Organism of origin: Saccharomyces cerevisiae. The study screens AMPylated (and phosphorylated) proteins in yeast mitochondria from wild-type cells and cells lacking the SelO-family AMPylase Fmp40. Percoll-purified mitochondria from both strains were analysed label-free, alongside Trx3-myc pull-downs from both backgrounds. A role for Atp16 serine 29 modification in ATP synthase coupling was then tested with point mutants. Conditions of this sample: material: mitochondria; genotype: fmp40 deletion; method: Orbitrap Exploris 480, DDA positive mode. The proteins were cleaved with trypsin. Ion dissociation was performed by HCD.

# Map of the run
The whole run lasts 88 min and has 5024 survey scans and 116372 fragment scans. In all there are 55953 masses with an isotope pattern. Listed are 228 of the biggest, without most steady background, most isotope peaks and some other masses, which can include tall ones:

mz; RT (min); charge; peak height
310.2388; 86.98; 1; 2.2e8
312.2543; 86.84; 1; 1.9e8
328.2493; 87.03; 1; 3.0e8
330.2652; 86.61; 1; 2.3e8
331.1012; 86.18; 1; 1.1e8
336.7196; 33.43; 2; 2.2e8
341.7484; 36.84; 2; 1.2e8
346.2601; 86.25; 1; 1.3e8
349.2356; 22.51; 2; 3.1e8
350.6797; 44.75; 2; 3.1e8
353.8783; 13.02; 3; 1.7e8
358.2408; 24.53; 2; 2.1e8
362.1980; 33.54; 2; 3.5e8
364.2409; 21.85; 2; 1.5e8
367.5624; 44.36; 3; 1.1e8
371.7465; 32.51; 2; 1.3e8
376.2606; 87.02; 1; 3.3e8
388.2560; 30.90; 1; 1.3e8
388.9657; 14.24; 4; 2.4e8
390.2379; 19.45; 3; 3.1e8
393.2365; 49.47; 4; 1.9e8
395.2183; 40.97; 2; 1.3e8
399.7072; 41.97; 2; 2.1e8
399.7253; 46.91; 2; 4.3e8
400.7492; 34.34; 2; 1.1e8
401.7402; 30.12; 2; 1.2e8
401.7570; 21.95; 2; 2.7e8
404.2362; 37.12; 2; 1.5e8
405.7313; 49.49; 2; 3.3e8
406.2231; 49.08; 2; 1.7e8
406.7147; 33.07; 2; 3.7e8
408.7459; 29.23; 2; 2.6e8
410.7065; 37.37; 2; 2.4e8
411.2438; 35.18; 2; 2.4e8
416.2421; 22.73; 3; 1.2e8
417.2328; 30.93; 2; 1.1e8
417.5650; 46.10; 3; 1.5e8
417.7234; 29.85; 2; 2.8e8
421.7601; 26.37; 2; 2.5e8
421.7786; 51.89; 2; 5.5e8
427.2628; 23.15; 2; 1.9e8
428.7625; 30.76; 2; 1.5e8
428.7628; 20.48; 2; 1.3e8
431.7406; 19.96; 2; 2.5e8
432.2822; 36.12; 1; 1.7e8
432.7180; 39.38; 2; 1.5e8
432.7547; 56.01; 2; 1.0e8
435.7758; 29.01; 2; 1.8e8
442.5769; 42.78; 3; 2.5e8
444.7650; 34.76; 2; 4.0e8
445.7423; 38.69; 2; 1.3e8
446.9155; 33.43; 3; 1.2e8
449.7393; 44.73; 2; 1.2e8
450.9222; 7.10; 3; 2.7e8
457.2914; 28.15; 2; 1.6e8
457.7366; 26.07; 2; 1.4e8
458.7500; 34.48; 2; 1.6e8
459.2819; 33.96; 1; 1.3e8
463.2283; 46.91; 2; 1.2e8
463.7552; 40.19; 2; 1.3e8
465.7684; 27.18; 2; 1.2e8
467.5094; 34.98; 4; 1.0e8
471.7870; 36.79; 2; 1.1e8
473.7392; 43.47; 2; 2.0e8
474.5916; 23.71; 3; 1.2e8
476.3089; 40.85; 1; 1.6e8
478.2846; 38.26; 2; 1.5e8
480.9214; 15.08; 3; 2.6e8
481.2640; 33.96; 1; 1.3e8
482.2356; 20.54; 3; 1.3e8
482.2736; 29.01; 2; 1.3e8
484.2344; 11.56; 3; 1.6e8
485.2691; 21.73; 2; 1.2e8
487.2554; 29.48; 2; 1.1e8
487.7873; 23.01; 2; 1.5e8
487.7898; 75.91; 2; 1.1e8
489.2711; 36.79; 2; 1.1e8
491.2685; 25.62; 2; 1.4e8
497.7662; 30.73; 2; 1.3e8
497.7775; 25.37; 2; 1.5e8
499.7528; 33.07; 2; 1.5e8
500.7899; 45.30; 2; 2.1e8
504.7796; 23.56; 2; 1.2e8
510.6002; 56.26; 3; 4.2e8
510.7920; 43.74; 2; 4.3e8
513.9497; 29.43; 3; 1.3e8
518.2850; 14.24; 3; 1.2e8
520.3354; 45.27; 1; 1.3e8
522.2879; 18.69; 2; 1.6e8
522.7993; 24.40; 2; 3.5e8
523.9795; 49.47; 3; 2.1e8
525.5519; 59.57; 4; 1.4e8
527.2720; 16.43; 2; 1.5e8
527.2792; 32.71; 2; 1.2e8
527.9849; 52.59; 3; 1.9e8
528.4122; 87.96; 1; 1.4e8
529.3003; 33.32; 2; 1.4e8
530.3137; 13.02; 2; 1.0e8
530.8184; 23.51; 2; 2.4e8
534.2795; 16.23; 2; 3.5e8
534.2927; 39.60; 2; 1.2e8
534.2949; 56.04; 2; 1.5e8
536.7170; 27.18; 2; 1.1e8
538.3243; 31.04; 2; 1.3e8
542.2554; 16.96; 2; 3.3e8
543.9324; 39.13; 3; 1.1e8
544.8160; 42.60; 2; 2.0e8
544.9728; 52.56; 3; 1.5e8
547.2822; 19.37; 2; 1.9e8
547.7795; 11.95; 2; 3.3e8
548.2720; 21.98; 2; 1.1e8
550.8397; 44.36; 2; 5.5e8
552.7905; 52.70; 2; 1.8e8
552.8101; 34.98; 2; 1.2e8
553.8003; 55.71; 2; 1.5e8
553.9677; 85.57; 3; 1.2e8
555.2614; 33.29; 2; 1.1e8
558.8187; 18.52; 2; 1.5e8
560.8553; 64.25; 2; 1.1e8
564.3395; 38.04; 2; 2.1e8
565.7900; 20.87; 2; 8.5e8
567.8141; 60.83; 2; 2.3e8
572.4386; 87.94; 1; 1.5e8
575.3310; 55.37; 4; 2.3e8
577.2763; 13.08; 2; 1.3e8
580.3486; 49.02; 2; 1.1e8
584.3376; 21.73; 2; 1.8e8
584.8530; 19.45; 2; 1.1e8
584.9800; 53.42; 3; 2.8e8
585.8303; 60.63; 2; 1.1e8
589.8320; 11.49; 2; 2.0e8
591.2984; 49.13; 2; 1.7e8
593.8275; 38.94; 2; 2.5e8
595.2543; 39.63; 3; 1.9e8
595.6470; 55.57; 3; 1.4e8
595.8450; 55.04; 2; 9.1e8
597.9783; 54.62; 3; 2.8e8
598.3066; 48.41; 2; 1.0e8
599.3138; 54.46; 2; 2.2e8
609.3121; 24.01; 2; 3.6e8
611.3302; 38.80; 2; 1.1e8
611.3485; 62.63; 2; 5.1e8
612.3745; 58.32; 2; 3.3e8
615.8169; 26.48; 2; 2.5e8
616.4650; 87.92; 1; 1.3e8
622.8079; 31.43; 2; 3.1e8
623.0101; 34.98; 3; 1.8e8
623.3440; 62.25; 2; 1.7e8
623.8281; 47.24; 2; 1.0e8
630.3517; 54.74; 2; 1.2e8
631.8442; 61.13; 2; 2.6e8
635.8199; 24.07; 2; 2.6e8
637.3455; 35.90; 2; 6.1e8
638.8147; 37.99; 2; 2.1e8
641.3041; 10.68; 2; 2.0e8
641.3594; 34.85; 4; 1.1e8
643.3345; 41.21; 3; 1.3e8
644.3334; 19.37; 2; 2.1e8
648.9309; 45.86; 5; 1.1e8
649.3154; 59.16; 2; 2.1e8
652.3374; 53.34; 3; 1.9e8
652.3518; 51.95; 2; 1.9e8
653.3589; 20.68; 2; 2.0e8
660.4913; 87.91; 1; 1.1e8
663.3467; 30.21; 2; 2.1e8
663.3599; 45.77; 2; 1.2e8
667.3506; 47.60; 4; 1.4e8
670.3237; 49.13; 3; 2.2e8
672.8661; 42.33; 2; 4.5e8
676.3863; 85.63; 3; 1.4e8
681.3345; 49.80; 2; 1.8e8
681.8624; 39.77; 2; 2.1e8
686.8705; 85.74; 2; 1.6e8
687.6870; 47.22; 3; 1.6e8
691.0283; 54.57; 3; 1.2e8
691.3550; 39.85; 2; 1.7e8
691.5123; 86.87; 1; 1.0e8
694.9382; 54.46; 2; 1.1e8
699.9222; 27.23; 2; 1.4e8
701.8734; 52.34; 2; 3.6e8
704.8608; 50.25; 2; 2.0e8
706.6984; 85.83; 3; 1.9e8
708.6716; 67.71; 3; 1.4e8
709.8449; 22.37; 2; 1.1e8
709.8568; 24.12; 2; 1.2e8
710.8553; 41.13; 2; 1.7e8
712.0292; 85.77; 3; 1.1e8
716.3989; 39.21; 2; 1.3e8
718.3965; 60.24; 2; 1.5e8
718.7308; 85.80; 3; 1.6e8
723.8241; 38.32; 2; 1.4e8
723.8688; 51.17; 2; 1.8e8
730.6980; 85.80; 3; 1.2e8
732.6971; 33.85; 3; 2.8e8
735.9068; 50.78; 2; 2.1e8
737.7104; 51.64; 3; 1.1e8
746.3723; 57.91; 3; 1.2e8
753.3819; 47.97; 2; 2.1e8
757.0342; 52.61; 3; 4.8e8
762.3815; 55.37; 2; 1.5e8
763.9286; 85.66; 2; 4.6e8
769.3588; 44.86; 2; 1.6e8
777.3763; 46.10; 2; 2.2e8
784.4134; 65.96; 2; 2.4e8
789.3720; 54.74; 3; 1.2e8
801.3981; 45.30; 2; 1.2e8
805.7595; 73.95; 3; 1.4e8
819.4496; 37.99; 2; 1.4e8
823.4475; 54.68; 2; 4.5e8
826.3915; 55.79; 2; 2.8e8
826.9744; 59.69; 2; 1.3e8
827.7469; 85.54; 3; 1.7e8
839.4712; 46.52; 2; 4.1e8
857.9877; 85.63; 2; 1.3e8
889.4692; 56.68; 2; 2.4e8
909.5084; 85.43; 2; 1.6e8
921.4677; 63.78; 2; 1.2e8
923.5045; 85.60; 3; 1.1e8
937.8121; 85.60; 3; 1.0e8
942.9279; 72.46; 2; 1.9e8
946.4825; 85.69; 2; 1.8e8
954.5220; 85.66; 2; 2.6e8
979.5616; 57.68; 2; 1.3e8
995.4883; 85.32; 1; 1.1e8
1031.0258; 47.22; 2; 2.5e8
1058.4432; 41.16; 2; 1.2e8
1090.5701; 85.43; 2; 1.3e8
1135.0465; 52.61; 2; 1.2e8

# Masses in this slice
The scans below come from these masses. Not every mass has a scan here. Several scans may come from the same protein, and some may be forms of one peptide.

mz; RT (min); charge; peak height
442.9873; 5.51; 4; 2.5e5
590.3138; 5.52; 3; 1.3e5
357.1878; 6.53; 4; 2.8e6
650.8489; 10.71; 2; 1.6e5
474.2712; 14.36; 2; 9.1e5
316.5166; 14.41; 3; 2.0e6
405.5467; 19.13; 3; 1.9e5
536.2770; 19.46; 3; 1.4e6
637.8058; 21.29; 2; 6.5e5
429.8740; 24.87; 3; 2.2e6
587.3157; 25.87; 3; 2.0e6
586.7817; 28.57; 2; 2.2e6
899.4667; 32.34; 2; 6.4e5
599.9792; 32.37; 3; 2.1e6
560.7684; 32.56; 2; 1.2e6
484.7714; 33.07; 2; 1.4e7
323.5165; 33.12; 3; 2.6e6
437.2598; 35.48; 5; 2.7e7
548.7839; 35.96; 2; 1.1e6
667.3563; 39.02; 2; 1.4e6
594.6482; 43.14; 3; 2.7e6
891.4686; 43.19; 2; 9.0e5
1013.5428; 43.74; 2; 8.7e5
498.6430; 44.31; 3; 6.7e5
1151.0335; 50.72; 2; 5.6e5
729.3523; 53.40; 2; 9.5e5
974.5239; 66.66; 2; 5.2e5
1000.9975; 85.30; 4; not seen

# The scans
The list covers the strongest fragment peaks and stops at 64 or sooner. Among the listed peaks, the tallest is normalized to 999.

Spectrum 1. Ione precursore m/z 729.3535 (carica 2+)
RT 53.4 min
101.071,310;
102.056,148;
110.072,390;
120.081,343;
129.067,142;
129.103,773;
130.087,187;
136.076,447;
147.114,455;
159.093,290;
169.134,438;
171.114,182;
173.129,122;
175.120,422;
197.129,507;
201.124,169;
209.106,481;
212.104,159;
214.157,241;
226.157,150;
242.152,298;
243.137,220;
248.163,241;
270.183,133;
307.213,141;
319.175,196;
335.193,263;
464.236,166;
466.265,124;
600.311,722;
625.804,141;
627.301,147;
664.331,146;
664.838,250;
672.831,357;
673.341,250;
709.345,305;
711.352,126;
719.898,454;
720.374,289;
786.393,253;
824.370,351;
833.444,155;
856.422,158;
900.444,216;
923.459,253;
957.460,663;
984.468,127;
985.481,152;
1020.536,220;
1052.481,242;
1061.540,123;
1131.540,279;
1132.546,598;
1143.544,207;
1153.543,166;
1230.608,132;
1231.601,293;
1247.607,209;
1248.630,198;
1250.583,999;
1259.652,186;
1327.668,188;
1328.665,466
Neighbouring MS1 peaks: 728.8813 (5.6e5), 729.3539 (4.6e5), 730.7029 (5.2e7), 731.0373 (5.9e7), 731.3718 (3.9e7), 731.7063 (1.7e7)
Ion assignments: 175.120 -> y1, 600.311 -> y5, 786.393 -> y6, 900.444 -> y7, 957.460 -> y8, 1143.544 -> y9, 201.124 -> b2, 173.129 -> a2, 159.093 -> Imm-W
Peptide call: LSNWGNWPNVDR
Estimated confidence: 0.99
Close rivals: nothing close
From: [Pyruvate dehydrogenase [acetyl-transferring]]-phosphatase 2, mitochondrial (PTC6, P25646)

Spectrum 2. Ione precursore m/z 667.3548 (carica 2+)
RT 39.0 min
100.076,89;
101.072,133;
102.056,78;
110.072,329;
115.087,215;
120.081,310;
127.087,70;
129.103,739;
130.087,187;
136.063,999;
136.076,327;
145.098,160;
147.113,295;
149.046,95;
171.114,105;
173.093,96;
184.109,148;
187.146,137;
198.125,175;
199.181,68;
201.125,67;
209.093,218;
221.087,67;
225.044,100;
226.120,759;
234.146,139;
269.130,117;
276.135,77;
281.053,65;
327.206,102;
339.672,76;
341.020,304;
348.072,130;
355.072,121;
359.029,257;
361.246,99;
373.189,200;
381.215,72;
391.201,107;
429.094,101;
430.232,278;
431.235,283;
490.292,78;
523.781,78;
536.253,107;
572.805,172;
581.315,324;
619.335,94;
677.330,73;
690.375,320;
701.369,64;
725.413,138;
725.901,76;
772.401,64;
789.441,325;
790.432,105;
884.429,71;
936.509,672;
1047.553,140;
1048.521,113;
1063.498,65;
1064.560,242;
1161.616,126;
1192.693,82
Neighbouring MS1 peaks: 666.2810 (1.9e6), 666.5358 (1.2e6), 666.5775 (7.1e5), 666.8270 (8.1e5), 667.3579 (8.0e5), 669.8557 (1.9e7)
Ion assignments: 147.113 -> y1, 361.246 -> y3, 490.292 -> y4, 619.335 -> y5, 690.375 -> y6, 789.441 -> y7, 936.509 -> y8, 1064.560 -> y9, 1161.616 -> y10, 581.315 -> y10 2+, 173.093 -> b2, 129.103 -> y1-H2O, 130.087 -> y1-NH3, 1047.553 -> y9-NH3, 523.781 -> y9-H2O 2+, 572.805 -> y10-NH3 2+, 145.098 -> a2, 373.189 -> internal PQF, 101.072 -> Imm-Q, 102.056 -> Imm-E, 120.081 -> Imm-F
Peptide call: ATPQFVAEETIK
Estimated confidence: 0.99
Close rivals: nothing close
From: [Pyruvate dehydrogenase [acetyl-transferring]]-phosphatase 2, mitochondrial (PTC6, P25646)

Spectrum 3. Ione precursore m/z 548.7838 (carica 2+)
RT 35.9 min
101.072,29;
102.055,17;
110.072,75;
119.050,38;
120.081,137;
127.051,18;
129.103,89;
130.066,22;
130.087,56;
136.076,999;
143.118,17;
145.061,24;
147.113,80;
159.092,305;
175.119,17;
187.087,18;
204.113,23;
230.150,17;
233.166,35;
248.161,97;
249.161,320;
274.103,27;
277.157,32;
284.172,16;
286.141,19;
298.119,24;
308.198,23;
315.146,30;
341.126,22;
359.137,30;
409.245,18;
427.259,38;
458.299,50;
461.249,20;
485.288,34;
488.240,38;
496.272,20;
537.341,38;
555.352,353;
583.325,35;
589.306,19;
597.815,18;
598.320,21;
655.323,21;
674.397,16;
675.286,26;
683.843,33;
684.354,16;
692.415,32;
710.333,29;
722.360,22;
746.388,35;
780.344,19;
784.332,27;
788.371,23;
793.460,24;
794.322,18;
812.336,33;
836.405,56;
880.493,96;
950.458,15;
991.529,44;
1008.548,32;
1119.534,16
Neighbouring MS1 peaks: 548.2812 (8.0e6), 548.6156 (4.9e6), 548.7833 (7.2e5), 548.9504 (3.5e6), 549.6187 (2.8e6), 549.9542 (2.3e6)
Ion assignments: 175.119 -> y1, 461.249 -> y4, 722.360 -> y6, 836.405 -> y7, 233.166 -> a2, 120.081 -> Imm-F
Peptide call: FLNNFANTR
Estimated confidence: 0.80
Close rivals: something else (confidence 0.20)
From: [Pyruvate dehydrogenase [acetyl-transferring]]-phosphatase 2, mitochondrial (PTC6, P25646), if the peptide is right
Likely also present: YLGDWQSTHPPITK (3+), giving 147.113 -> y1, 248.161 -> y2, 277.157 -> b2, 458.299 -> y4, 555.352 -> y5, 793.460 -> y7, 880.493 -> y8, 1008.548 -> y9

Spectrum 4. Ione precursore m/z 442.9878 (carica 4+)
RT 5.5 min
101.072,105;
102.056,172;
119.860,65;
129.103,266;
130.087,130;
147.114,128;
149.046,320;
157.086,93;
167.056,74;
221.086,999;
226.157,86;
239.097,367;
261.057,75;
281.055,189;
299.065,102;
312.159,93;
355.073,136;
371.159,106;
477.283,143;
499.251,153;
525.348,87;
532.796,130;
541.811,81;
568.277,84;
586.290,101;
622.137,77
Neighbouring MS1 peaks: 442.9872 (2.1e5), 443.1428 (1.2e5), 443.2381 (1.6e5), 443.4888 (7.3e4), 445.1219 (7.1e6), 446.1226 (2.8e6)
Ion assignments: 147.114 -> y1, 525.348 -> y4, 477.283 -> y8 2+, 541.811 -> y9 2+, 226.157 -> b2, 499.251 -> b5, 586.290 -> b6, 129.103 -> y1-H2O, 130.087 -> y1-NH3, 532.796 -> y9-H2O 2+, 568.277 -> b6-H2O, 371.159 -> internal PSAD, 101.072 -> Imm-Q, 102.056 -> Imm-E
Peptide call: KPSADSTEATQQHLKK
Estimated confidence: 0.90
Close rivals: nothing close
From: Pyruvate dehydrogenase complex protein X component, mitochondrial (PDX1, P16451)

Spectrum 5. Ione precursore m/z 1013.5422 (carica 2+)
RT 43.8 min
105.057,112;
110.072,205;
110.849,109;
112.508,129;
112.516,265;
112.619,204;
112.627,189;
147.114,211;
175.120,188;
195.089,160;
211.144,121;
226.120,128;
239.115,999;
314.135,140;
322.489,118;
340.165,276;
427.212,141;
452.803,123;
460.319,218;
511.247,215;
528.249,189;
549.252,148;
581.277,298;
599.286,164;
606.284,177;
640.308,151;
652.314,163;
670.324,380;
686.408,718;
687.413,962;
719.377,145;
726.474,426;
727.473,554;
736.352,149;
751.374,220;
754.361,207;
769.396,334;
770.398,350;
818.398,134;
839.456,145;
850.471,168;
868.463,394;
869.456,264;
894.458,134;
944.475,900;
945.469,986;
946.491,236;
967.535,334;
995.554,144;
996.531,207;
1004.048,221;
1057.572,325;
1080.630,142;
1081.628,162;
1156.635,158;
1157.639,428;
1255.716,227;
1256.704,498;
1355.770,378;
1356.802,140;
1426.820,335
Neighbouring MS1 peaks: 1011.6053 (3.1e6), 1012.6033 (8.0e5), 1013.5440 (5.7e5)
Ion assignments: 147.114 -> y1, 549.252 -> y5, 606.284 -> y6, 719.377 -> y7, 944.475 -> y9, 1057.572 -> y10, 1156.635 -> y11, 1255.716 -> y12, 239.115 -> b2, 340.165 -> b3, 528.249 -> b5, 599.286 -> b6, 670.324 -> b7, 769.396 -> b8, 868.463 -> b9, 967.535 -> b10, 1080.630 -> b11, 581.277 -> b6-H2O, 652.314 -> b7-H2O, 751.374 -> b8-H2O, 1004.048 -> precursor-NH3 2+, 110.072 -> Imm-H, 770.398 -> b8 13C, 1081.628 -> b11 13C, 1157.639 -> y11 13C
Peptide call: THTSTAAVVVLPQIGDESAK selected as M+2
Estimated confidence: 0.99
Close rivals: nothing close
From: Peptide chain release factor 1, mitochondrial (MRF1, P30775)

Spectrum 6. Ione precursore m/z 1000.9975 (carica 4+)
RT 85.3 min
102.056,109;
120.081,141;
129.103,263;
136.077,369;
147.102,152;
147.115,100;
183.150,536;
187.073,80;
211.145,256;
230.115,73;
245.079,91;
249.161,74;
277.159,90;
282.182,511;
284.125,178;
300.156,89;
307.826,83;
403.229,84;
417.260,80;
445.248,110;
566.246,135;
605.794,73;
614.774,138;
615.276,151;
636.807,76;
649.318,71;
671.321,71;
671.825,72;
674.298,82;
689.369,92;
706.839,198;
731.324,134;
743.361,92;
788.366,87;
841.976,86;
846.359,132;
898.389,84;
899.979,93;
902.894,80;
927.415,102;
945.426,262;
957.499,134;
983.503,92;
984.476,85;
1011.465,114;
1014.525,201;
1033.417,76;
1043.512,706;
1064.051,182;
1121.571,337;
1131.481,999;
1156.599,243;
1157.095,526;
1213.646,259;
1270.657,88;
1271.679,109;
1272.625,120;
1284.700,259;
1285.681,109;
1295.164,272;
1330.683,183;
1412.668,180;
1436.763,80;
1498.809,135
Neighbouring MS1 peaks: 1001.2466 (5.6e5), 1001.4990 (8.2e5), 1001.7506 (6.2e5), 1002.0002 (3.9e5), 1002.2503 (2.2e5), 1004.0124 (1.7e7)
Ion assignments: 147.115 -> y1, 403.229 -> y4, 689.369 -> y7, 1043.512 -> y10, 1156.599 -> y11, 1284.700 -> y12, 1498.809 -> y14, 841.976 -> y16 2+, 1014.525 -> y19 2+, 1064.051 -> y20 2+, 1121.571 -> y21 2+, 1157.095 -> y22 2+, 1213.646 -> y23 2+, 1295.164 -> y24 2+, 1330.683 -> y25 2+, 957.499 -> y27 3+, 245.079 -> b2, 731.324 -> b7, 846.359 -> b8, 945.426 -> b9, 1131.481 -> b11, 566.246 -> b11 2+, 614.774 -> b12 2+, 671.321 -> b13 2+, 1412.668 -> b14, 706.839 -> b14 2+, 788.366 -> b15 2+, 129.103 -> y1-H2O, 927.415 -> b9-H2O, 183.150 -> internal PI-CO, 187.073 -> internal EG, 211.145 -> internal PI, 282.182 -> internal PIA, 284.125 -> internal GEP, 300.156 -> internal IAD, 445.248 -> internal PIAY, 102.056 -> Imm-E, 136.077 -> Imm-Y, 615.276 -> b12 2+ 13C, 671.825 -> b13 2+ 13C
Peptide call: DEGSKDVDVGEPIAYIADVDDDLATIKLPQEANTANAK
Estimated confidence: 0.99
Close rivals: nothing close
From: Pyruvate dehydrogenase complex protein X component, mitochondrial (PDX1, P16451)

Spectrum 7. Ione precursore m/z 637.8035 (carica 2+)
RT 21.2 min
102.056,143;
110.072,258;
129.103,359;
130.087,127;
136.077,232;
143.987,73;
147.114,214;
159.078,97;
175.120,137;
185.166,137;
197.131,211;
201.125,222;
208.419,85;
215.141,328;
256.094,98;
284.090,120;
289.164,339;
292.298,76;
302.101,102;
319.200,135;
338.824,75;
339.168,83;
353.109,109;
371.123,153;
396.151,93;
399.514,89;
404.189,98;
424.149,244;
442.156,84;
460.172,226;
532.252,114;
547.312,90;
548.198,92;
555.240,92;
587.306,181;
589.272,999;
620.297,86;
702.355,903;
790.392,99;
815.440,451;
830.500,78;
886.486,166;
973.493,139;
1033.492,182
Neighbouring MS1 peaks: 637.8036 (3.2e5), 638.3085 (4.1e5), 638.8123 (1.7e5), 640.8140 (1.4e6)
Ion assignments: 175.120 -> y1, 289.164 -> y3, 404.189 -> y4, 532.252 -> y5, 589.272 -> y6, 702.355 -> y7, 815.440 -> y8, 886.486 -> y9, 302.101 -> b3, 460.172 -> b5, 284.090 -> b3-H2O, 371.123 -> b4-H2O, 442.156 -> b5-H2O, 555.240 -> b6-H2O, 102.056 -> a1, 159.078 -> a2
Peptide call: EGDSAILGQN[Deamidated]GGR
Estimated confidence: 0.99
Close rivals: nothing close
From: [Pyruvate dehydrogenase [acetyl-transferring]]-phosphatase 2, mitochondrial (PTC6, P25646)

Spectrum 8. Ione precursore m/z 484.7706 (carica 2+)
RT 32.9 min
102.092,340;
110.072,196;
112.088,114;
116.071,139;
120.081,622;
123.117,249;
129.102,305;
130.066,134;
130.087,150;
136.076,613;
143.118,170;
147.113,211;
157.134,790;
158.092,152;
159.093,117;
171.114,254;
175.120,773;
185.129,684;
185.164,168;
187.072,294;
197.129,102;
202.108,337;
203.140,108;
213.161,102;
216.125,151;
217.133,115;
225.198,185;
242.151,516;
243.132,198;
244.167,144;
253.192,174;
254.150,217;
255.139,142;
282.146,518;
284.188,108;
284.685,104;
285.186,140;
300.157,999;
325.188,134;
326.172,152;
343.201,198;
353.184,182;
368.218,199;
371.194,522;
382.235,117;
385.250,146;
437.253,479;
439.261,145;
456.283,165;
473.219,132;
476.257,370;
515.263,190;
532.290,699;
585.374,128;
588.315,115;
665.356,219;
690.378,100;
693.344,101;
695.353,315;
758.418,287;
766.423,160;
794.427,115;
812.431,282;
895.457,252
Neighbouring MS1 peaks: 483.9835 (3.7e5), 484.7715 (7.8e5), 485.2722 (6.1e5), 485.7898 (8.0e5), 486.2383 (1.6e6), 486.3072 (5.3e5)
Ion assignments: 175.120 -> y1, 437.253 -> y3, 812.431 -> y6, 532.290 -> b4, 695.353 -> b5, 794.427 -> b6, 158.092 -> y1-NH3, 515.263 -> b4-NH3, 766.423 -> a6, 476.257 -> precursor-NH3 2+, 112.088 -> Imm-R-NH3, 120.081 -> Imm-F, 136.076 -> Imm-Y
Peptide call: RFLDYVR
Estimated confidence: 0.99
Close rivals: nothing close
From: Pyruvate dehydrogenase complex protein X component, mitochondrial (PDX1, P16451)

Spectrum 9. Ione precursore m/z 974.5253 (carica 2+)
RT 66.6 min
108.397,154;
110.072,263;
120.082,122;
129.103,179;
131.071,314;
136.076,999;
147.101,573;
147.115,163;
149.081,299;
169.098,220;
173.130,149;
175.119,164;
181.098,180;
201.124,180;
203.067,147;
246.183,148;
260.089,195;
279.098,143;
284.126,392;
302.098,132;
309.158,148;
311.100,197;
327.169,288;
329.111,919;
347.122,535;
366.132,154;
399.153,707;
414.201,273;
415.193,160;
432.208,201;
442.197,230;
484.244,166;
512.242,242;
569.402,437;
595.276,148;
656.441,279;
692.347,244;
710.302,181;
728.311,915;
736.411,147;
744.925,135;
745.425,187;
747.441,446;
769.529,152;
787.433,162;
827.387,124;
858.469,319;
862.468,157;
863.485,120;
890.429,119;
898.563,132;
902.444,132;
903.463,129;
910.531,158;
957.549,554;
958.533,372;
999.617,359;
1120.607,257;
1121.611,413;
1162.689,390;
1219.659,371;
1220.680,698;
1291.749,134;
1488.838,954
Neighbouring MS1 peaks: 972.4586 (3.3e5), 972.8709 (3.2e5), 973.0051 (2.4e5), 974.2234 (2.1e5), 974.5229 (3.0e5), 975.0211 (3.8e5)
Ion assignments: 147.115 -> y1, 246.183 -> y2, 569.402 -> y5, 656.441 -> y6, 769.529 -> y7, 898.563 -> y8, 999.617 -> y9, 1162.689 -> y10, 1488.838 -> y13, 744.925 -> y13 2+, 203.067 -> b2, 260.089 -> b3, 347.122 -> b4, 129.103 -> y1-H2O, 736.411 -> y13-NH3 2+, 329.111 -> b4-H2O, 442.197 -> b5-H2O, 309.158 -> internal PTQ-H2O, 327.169 -> internal PTQ, 136.076 -> Imm-Y, 745.425 -> y13 2+ 13C
Peptide call: SN[Deamidated]GSIPTQYTELSPLLVK
Estimated confidence: 0.98
Close rivals: nothing close
From: Peptide chain release factor 1, mitochondrial (MRF1, P30775)

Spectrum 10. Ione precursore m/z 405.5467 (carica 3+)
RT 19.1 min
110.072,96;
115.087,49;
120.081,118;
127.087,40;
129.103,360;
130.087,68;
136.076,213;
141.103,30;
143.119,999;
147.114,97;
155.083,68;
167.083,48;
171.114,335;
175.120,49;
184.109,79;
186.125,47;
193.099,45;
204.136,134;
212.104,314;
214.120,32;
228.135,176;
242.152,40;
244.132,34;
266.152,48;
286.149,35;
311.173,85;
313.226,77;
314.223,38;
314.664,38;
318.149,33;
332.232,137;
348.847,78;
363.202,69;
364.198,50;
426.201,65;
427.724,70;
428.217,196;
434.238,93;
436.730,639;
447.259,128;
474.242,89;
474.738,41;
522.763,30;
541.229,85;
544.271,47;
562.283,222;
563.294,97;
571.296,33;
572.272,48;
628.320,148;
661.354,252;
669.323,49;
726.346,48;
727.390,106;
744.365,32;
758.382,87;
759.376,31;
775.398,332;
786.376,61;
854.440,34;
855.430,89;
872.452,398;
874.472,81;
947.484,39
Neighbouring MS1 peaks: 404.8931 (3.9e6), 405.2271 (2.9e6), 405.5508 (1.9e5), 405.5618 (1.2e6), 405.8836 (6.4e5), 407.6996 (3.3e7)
Ion assignments: 175.120 -> y1, 363.202 -> y3, 434.238 -> y4, 571.296 -> y5, 286.149 -> y5 2+, 628.320 -> y6, 314.664 -> y6 2+, 727.390 -> y7, 364.198 -> y7 2+, 947.484 -> y9, 474.242 -> y9 2+, 522.763 -> y10 2+, 348.847 -> y10 3+, 171.114 -> b2, 872.452 -> y8-H2O, 436.730 -> y8-H2O 2+, 143.119 -> a2, 127.087 -> internal PG-CO, 155.083 -> internal PG, 318.149 -> internal PGY, 110.072 -> Imm-H, 136.076 -> Imm-Y
Peptide call: GLPGYVGHATSR
Estimated confidence: 0.90
Close rivals: nothing close
From: [Pyruvate dehydrogenase [acetyl-transferring]]-phosphatase 2, mitochondrial (PTC6, P25646)
Likely also present: VAGLPNVDDKGK (3+), giving 147.114 -> y1, 204.136 -> y2, 228.135 -> b3, 332.232 -> y3, 447.259 -> y4, 562.283 -> y5, 661.354 -> y6, 775.398 -> y7

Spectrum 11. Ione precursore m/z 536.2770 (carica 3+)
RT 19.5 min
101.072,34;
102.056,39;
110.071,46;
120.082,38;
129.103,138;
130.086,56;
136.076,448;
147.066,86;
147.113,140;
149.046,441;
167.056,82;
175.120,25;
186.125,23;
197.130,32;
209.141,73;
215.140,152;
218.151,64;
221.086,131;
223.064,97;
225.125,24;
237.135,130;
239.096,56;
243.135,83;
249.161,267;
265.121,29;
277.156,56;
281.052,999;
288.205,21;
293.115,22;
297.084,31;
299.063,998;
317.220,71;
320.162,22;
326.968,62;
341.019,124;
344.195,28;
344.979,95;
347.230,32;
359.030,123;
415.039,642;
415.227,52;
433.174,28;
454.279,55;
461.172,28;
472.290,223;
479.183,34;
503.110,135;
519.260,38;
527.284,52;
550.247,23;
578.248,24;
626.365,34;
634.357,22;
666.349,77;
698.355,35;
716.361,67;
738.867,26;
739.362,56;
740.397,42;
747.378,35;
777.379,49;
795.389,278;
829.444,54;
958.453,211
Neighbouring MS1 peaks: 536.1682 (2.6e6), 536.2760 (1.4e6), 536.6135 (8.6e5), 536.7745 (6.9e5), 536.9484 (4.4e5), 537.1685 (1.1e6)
Ion assignments: 147.113 -> y1, 347.230 -> y3, 739.362 -> y6, 747.378 -> y12 2+, 249.161 -> b4 2+, 626.365 -> b5, 740.397 -> b6, 129.103 -> y1-H2O, 130.086 -> y1-NH3, 738.867 -> y12-NH3 2+, 101.072 -> Imm-Q, 102.056 -> Imm-E, 136.076 -> Imm-Y
Peptide call: INRLENQDNYSIK
Estimated confidence: 0.90
Close rivals: nothing close
From: [Pyruvate dehydrogenase [acetyl-transferring]]-phosphatase 2, mitochondrial (PTC6, P25646)
Likely also present: IYEEGYVAK (2+), giving 218.151 -> y2, 277.156 -> b2, 317.220 -> y3, 666.349 -> y6, 795.389 -> y7, 958.453 -> y8

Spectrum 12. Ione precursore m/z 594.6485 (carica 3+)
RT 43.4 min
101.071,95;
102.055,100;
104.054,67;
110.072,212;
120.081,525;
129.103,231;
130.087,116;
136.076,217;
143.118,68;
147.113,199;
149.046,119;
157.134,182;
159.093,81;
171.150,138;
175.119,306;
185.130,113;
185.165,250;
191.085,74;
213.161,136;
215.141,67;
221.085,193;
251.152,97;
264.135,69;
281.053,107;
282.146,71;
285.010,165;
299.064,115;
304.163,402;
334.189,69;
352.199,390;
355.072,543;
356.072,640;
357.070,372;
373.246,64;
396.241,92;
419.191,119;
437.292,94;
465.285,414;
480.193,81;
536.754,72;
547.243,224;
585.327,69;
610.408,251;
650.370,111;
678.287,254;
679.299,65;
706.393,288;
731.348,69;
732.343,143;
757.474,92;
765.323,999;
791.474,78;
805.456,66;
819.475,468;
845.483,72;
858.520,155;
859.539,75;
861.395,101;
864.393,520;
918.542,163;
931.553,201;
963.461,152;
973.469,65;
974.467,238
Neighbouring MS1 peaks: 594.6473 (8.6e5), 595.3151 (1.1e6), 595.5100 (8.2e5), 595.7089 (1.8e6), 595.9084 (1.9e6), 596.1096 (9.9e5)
Ion assignments: 175.119 -> y1, 304.163 -> y2, 419.191 -> y3, 547.243 -> y4, 678.287 -> y5, 765.323 -> y6, 864.393 -> y7, 963.461 -> y8, 215.141 -> b2, 352.199 -> b3, 465.285 -> b4, 706.393 -> b7, 819.475 -> b8, 918.542 -> b9, 334.189 -> b3-H2O, 437.292 -> a4, 185.165 -> internal IV-CO, 213.161 -> internal IV, 251.152 -> internal HI, 101.071 -> Imm-Q, 102.055 -> Imm-E, 104.054 -> Imm-M, 110.072 -> Imm-H
Peptide call: LTHIPSGIVVSMQDER
Estimated confidence: 0.99
Close rivals: nothing close
From: Peptide chain release factor 1, mitochondrial (MRF1, P30775)

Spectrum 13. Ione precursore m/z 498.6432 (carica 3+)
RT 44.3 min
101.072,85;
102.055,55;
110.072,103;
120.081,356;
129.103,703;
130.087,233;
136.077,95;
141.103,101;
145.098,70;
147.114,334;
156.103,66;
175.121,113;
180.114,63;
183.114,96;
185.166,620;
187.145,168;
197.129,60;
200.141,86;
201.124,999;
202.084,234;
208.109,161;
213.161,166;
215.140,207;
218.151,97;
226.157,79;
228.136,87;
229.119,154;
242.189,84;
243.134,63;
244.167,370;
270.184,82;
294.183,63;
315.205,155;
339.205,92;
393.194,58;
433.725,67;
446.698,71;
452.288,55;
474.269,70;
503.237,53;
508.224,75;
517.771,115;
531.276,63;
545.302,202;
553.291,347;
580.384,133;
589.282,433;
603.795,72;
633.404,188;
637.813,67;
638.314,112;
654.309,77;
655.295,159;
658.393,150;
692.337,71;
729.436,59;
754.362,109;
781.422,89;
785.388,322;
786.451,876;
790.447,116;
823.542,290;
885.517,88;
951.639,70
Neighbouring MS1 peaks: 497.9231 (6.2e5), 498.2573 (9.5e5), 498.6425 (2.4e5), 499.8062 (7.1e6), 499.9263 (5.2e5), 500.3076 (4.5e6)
Ion assignments: 147.114 -> y1, 244.167 -> y2, 823.542 -> y7, 951.639 -> y8, 633.404 -> y11 2+, 229.119 -> b2, 129.103 -> y1-H2O, 130.087 -> y1-NH3, 226.157 -> y2-H2O, 201.124 -> a2, 339.205 -> internal PIQ, 452.288 -> internal PIQL, 580.384 -> internal PIQLK, 101.072 -> Imm-Q
Peptide call: DLSNIKPIQLKPK
Estimated confidence: 0.85
Close rivals: something else (confidence 0.15)
From: Pyruvate dehydrogenase complex protein X component, mitochondrial (PDX1, P16451)

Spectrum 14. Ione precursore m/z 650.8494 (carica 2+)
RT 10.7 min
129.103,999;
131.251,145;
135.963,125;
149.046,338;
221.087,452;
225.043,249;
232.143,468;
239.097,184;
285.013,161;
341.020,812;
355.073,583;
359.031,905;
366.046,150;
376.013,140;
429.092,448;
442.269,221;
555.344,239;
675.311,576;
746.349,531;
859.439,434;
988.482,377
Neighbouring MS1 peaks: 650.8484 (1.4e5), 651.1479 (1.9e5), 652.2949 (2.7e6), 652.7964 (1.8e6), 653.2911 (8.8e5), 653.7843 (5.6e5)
Ion assignments: 232.143 -> y2, 675.311 -> y7, 746.349 -> y8, 859.439 -> y9, 988.482 -> y10, 442.269 -> b4, 555.344 -> b5
Peptide call: ALKEIAPSGSN[Deamidated]GR
Estimated confidence: 0.90
Close rivals: nothing close
From: Pyruvate dehydrogenase complex protein X component, mitochondrial (PDX1, P16451)

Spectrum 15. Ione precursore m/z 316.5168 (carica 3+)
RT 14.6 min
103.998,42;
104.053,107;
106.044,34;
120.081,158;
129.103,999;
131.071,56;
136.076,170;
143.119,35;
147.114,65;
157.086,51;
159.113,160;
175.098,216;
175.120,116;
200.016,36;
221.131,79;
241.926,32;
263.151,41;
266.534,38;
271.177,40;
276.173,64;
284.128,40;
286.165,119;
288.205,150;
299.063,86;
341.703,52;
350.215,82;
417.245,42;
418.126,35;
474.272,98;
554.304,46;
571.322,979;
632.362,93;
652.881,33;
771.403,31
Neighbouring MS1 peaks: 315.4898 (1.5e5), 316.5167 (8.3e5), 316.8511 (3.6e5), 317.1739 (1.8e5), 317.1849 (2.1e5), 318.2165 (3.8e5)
Ion assignments: 175.120 -> y1, 288.205 -> y2, 417.245 -> y3, 571.322 -> y5, 286.165 -> y5 2+, 350.215 -> y6 2+, 474.272 -> b4, 271.177 -> y2-NH3, 554.304 -> y5-NH3, 341.703 -> y6-NH3 2+, 221.131 -> a2, 276.173 -> internal FK, 284.128 -> internal PGE, 120.081 -> Imm-F
Peptide call: TFKPGEIR
Estimated confidence: 0.99
Close rivals: nothing close
From: Peptide chain release factor 1, mitochondrial (MRF1, P30775)

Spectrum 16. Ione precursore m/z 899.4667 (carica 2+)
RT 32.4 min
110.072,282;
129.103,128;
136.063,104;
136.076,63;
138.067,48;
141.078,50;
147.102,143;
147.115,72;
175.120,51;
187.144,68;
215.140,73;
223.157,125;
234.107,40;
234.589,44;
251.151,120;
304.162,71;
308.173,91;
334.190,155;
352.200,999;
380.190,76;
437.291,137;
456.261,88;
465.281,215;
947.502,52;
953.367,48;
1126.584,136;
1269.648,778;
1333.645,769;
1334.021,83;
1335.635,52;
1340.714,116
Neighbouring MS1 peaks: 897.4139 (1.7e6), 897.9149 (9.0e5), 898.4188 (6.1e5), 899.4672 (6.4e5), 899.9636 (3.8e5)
Relative to scan 12, the neutral mass is about 16.00 Da heavier. The peaks in common include scan 12's b2, b3, b4, y1 and y2.
Ion assignments: 175.120 -> y1, 304.162 -> y2, 1333.645 -> y12, 215.140 -> b2, 352.200 -> b3, 465.281 -> b4, 1269.648 -> y12-CH4SO, 334.190 -> b3-H2O, 187.144 -> a2, 437.291 -> a4, 223.157 -> internal HI-CO, 251.151 -> internal HI, 110.072 -> Imm-H
Peptide call: LTHIPSGIVVSM[Oxidation]QDER
Estimated confidence: 0.90
Close rivals: nothing close
From: Peptide chain release factor 1, mitochondrial (MRF1, P30775)

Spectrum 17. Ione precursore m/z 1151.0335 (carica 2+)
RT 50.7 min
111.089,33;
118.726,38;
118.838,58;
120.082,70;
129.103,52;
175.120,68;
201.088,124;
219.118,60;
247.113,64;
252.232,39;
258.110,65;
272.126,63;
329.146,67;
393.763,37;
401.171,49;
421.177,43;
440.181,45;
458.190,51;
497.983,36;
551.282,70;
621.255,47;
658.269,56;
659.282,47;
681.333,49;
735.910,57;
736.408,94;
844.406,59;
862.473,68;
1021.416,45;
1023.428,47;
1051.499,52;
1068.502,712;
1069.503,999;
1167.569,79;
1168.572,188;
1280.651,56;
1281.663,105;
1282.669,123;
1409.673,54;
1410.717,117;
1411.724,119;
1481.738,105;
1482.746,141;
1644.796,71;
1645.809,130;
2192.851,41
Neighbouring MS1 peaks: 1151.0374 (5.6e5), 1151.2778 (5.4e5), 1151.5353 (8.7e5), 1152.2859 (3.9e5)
Ion assignments: 175.120 -> y1, 551.282 -> y5, 1068.502 -> y9, 1167.569 -> y10, 1280.651 -> y11, 201.088 -> b2, 272.126 -> b3, 401.171 -> b4, 658.269 -> b6, 1021.416 -> b9, 329.146 -> internal AEQ, 458.190 -> internal EAEQ
Peptide call: AEAEQEYAELVPQYETTSSR
Estimated confidence: 0.99
Close rivals: nothing close
From: Peptide chain release factor 1, mitochondrial (MRF1, P30775)

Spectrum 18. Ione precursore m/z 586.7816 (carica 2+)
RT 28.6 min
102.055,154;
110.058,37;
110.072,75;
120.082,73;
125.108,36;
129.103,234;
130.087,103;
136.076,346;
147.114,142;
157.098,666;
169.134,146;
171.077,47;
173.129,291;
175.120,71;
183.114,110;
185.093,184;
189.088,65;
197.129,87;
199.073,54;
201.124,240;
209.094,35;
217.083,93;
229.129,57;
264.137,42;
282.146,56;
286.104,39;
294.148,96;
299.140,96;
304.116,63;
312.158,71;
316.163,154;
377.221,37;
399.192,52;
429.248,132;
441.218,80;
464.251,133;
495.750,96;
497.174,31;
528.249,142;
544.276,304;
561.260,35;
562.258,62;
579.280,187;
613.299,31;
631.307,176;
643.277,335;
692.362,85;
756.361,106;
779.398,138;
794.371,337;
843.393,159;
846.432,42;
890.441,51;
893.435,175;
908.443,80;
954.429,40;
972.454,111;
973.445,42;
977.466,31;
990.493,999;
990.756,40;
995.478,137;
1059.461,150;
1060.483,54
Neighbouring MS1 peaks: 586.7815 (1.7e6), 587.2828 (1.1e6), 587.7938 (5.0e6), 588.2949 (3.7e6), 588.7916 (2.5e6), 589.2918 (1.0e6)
Ion assignments: 147.114 -> y1, 294.148 -> y2, 441.218 -> y3, 528.249 -> y4, 643.277 -> y5, 756.361 -> y6, 843.393 -> y7, 1059.461 -> y9, 201.124 -> b2, 129.103 -> y1-H2O, 130.087 -> y1-NH3, 377.221 -> y3-CH4SO, 464.251 -> y4-CH4SO, 579.280 -> y5-CH4SO, 692.362 -> y6-CH4SO, 779.398 -> y7-CH4SO, 908.443 -> y8-CH4SO, 954.429 -> y8-H2O, 183.114 -> b2-H2O, 312.158 -> b3-H2O, 399.192 -> b4-H2O, 173.129 -> a2, 286.104 -> internal SES-H2O, 304.116 -> internal SES, 497.174 -> internal N[Deamidated]SFM[Oxidation], 102.055 -> Imm-E, 120.082 -> Imm-F
Peptide call: LSESLN[Deamidated]SFM[Oxidation]K
Estimated confidence: 0.99
Close rivals: nothing close
From: Pyruvate dehydrogenase complex protein X component, mitochondrial (PDX1, P16451)

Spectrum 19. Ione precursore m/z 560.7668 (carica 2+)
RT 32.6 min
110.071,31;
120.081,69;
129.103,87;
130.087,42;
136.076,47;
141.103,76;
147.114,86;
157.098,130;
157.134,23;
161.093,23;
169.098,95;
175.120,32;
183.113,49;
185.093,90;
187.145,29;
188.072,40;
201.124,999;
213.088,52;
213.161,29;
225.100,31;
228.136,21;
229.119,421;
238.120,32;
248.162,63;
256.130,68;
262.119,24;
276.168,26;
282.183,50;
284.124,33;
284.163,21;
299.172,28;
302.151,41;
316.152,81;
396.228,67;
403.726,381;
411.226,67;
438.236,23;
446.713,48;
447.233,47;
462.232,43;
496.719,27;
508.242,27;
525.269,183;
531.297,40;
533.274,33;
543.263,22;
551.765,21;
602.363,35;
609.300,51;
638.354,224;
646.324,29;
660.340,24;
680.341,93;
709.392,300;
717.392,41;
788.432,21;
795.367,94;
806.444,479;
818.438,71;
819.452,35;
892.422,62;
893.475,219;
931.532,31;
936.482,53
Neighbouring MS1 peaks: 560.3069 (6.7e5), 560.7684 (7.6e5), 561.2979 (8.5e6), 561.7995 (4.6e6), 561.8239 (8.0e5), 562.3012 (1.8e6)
Ion assignments: 175.120 -> y1, 276.168 -> y2, 462.232 -> y4, 609.300 -> y5, 680.341 -> y6, 795.367 -> y7, 892.422 -> y8, 446.713 -> y8 2+, 229.119 -> b2, 201.124 -> a2, 551.765 -> precursor-H2O 2+, 284.124 -> internal PDA, 120.081 -> Imm-F
Peptide call: LDPDAFGETR
Estimated confidence: 0.90
Close rivals: nothing close
From: [Pyruvate dehydrogenase [acetyl-transferring]]-phosphatase 2, mitochondrial (PTC6, P25646)

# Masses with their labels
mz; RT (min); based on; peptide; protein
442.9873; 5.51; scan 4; KPSADSTEATQQHLKK; PDX1
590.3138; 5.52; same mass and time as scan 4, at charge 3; KPSADSTEATQQHLKK; PDX1
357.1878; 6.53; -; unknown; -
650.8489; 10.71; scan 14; ALKEIAPSGSN[Deamidated]GR; PDX1
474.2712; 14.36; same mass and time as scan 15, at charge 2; TFKPGEIR; MRF1
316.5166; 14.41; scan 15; TFKPGEIR; MRF1
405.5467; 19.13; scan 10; GLPGYVGHATSR; PTC6
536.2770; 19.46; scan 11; INRLENQDNYSIK; PTC6
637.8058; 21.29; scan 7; EGDSAILGQN[Deamidated]GGR; PTC6
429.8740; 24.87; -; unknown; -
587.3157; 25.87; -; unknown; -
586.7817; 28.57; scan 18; LSESLN[Deamidated]SFM[Oxidation]K; PDX1
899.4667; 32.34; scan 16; LTHIPSGIVVSM[Oxidation]QDER; MRF1
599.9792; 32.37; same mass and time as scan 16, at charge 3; LTHIPSGIVVSM[Oxidation]QDER; MRF1
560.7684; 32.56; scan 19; LDPDAFGETR; PTC6
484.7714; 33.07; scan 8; RFLDYVR; PDX1
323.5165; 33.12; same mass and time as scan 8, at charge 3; RFLDYVR; PDX1
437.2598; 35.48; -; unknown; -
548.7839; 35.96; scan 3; FLNNFANTR (uncertain); PTC6, if the peptide is right
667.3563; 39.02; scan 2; ATPQFVAEETIK; PTC6
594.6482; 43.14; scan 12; LTHIPSGIVVSMQDER; MRF1
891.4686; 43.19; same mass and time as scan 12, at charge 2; LTHIPSGIVVSMQDER; MRF1
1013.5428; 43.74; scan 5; THTSTAAVVVLPQIGDESAK selected as M+2; MRF1
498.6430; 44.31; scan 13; DLSNIKPIQLKPK; PDX1
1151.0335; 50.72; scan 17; AEAEQEYAELVPQYETTSSR; MRF1
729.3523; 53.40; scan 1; LSNWGNWPNVDR; PTC6
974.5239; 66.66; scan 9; SN[Deamidated]GSIPTQYTELSPLLVK; MRF1
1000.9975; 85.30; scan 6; DEGSKDVDVGEPIAYIADVDDDLATIKLPQEANTANAK; PDX1

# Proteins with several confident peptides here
- Scans 1, 2, 7, 10, 11 and 19: 6 peptides of [Pyruvate dehydrogenase [acetyl-transferring]]-phosphatase 2, mitochondrial (PTC6, P25646). These scans cover residues 25-49, 147-159, 284-293, 380-391 and 411-422 of its 442 residues. Scan 3 may belong here too.
- Scans 4, 6, 8, 13, 14 and 18: 6 peptides of Pyruvate dehydrogenase complex protein X component, mitochondrial (PDX1, P16451). These scans cover residues 92-129, 135-150, 188-200, 232-244, 281-290 and 399-405 of its 410 residues.
- Scans 5, 9, 12, 15, 16 and 17: 5 peptides of Peptide chain release factor 1, mitochondrial (MRF1, P30775). These scans cover residues 38-55, 120-139, 241-260, 268-275 and 298-313 of its 413 residues.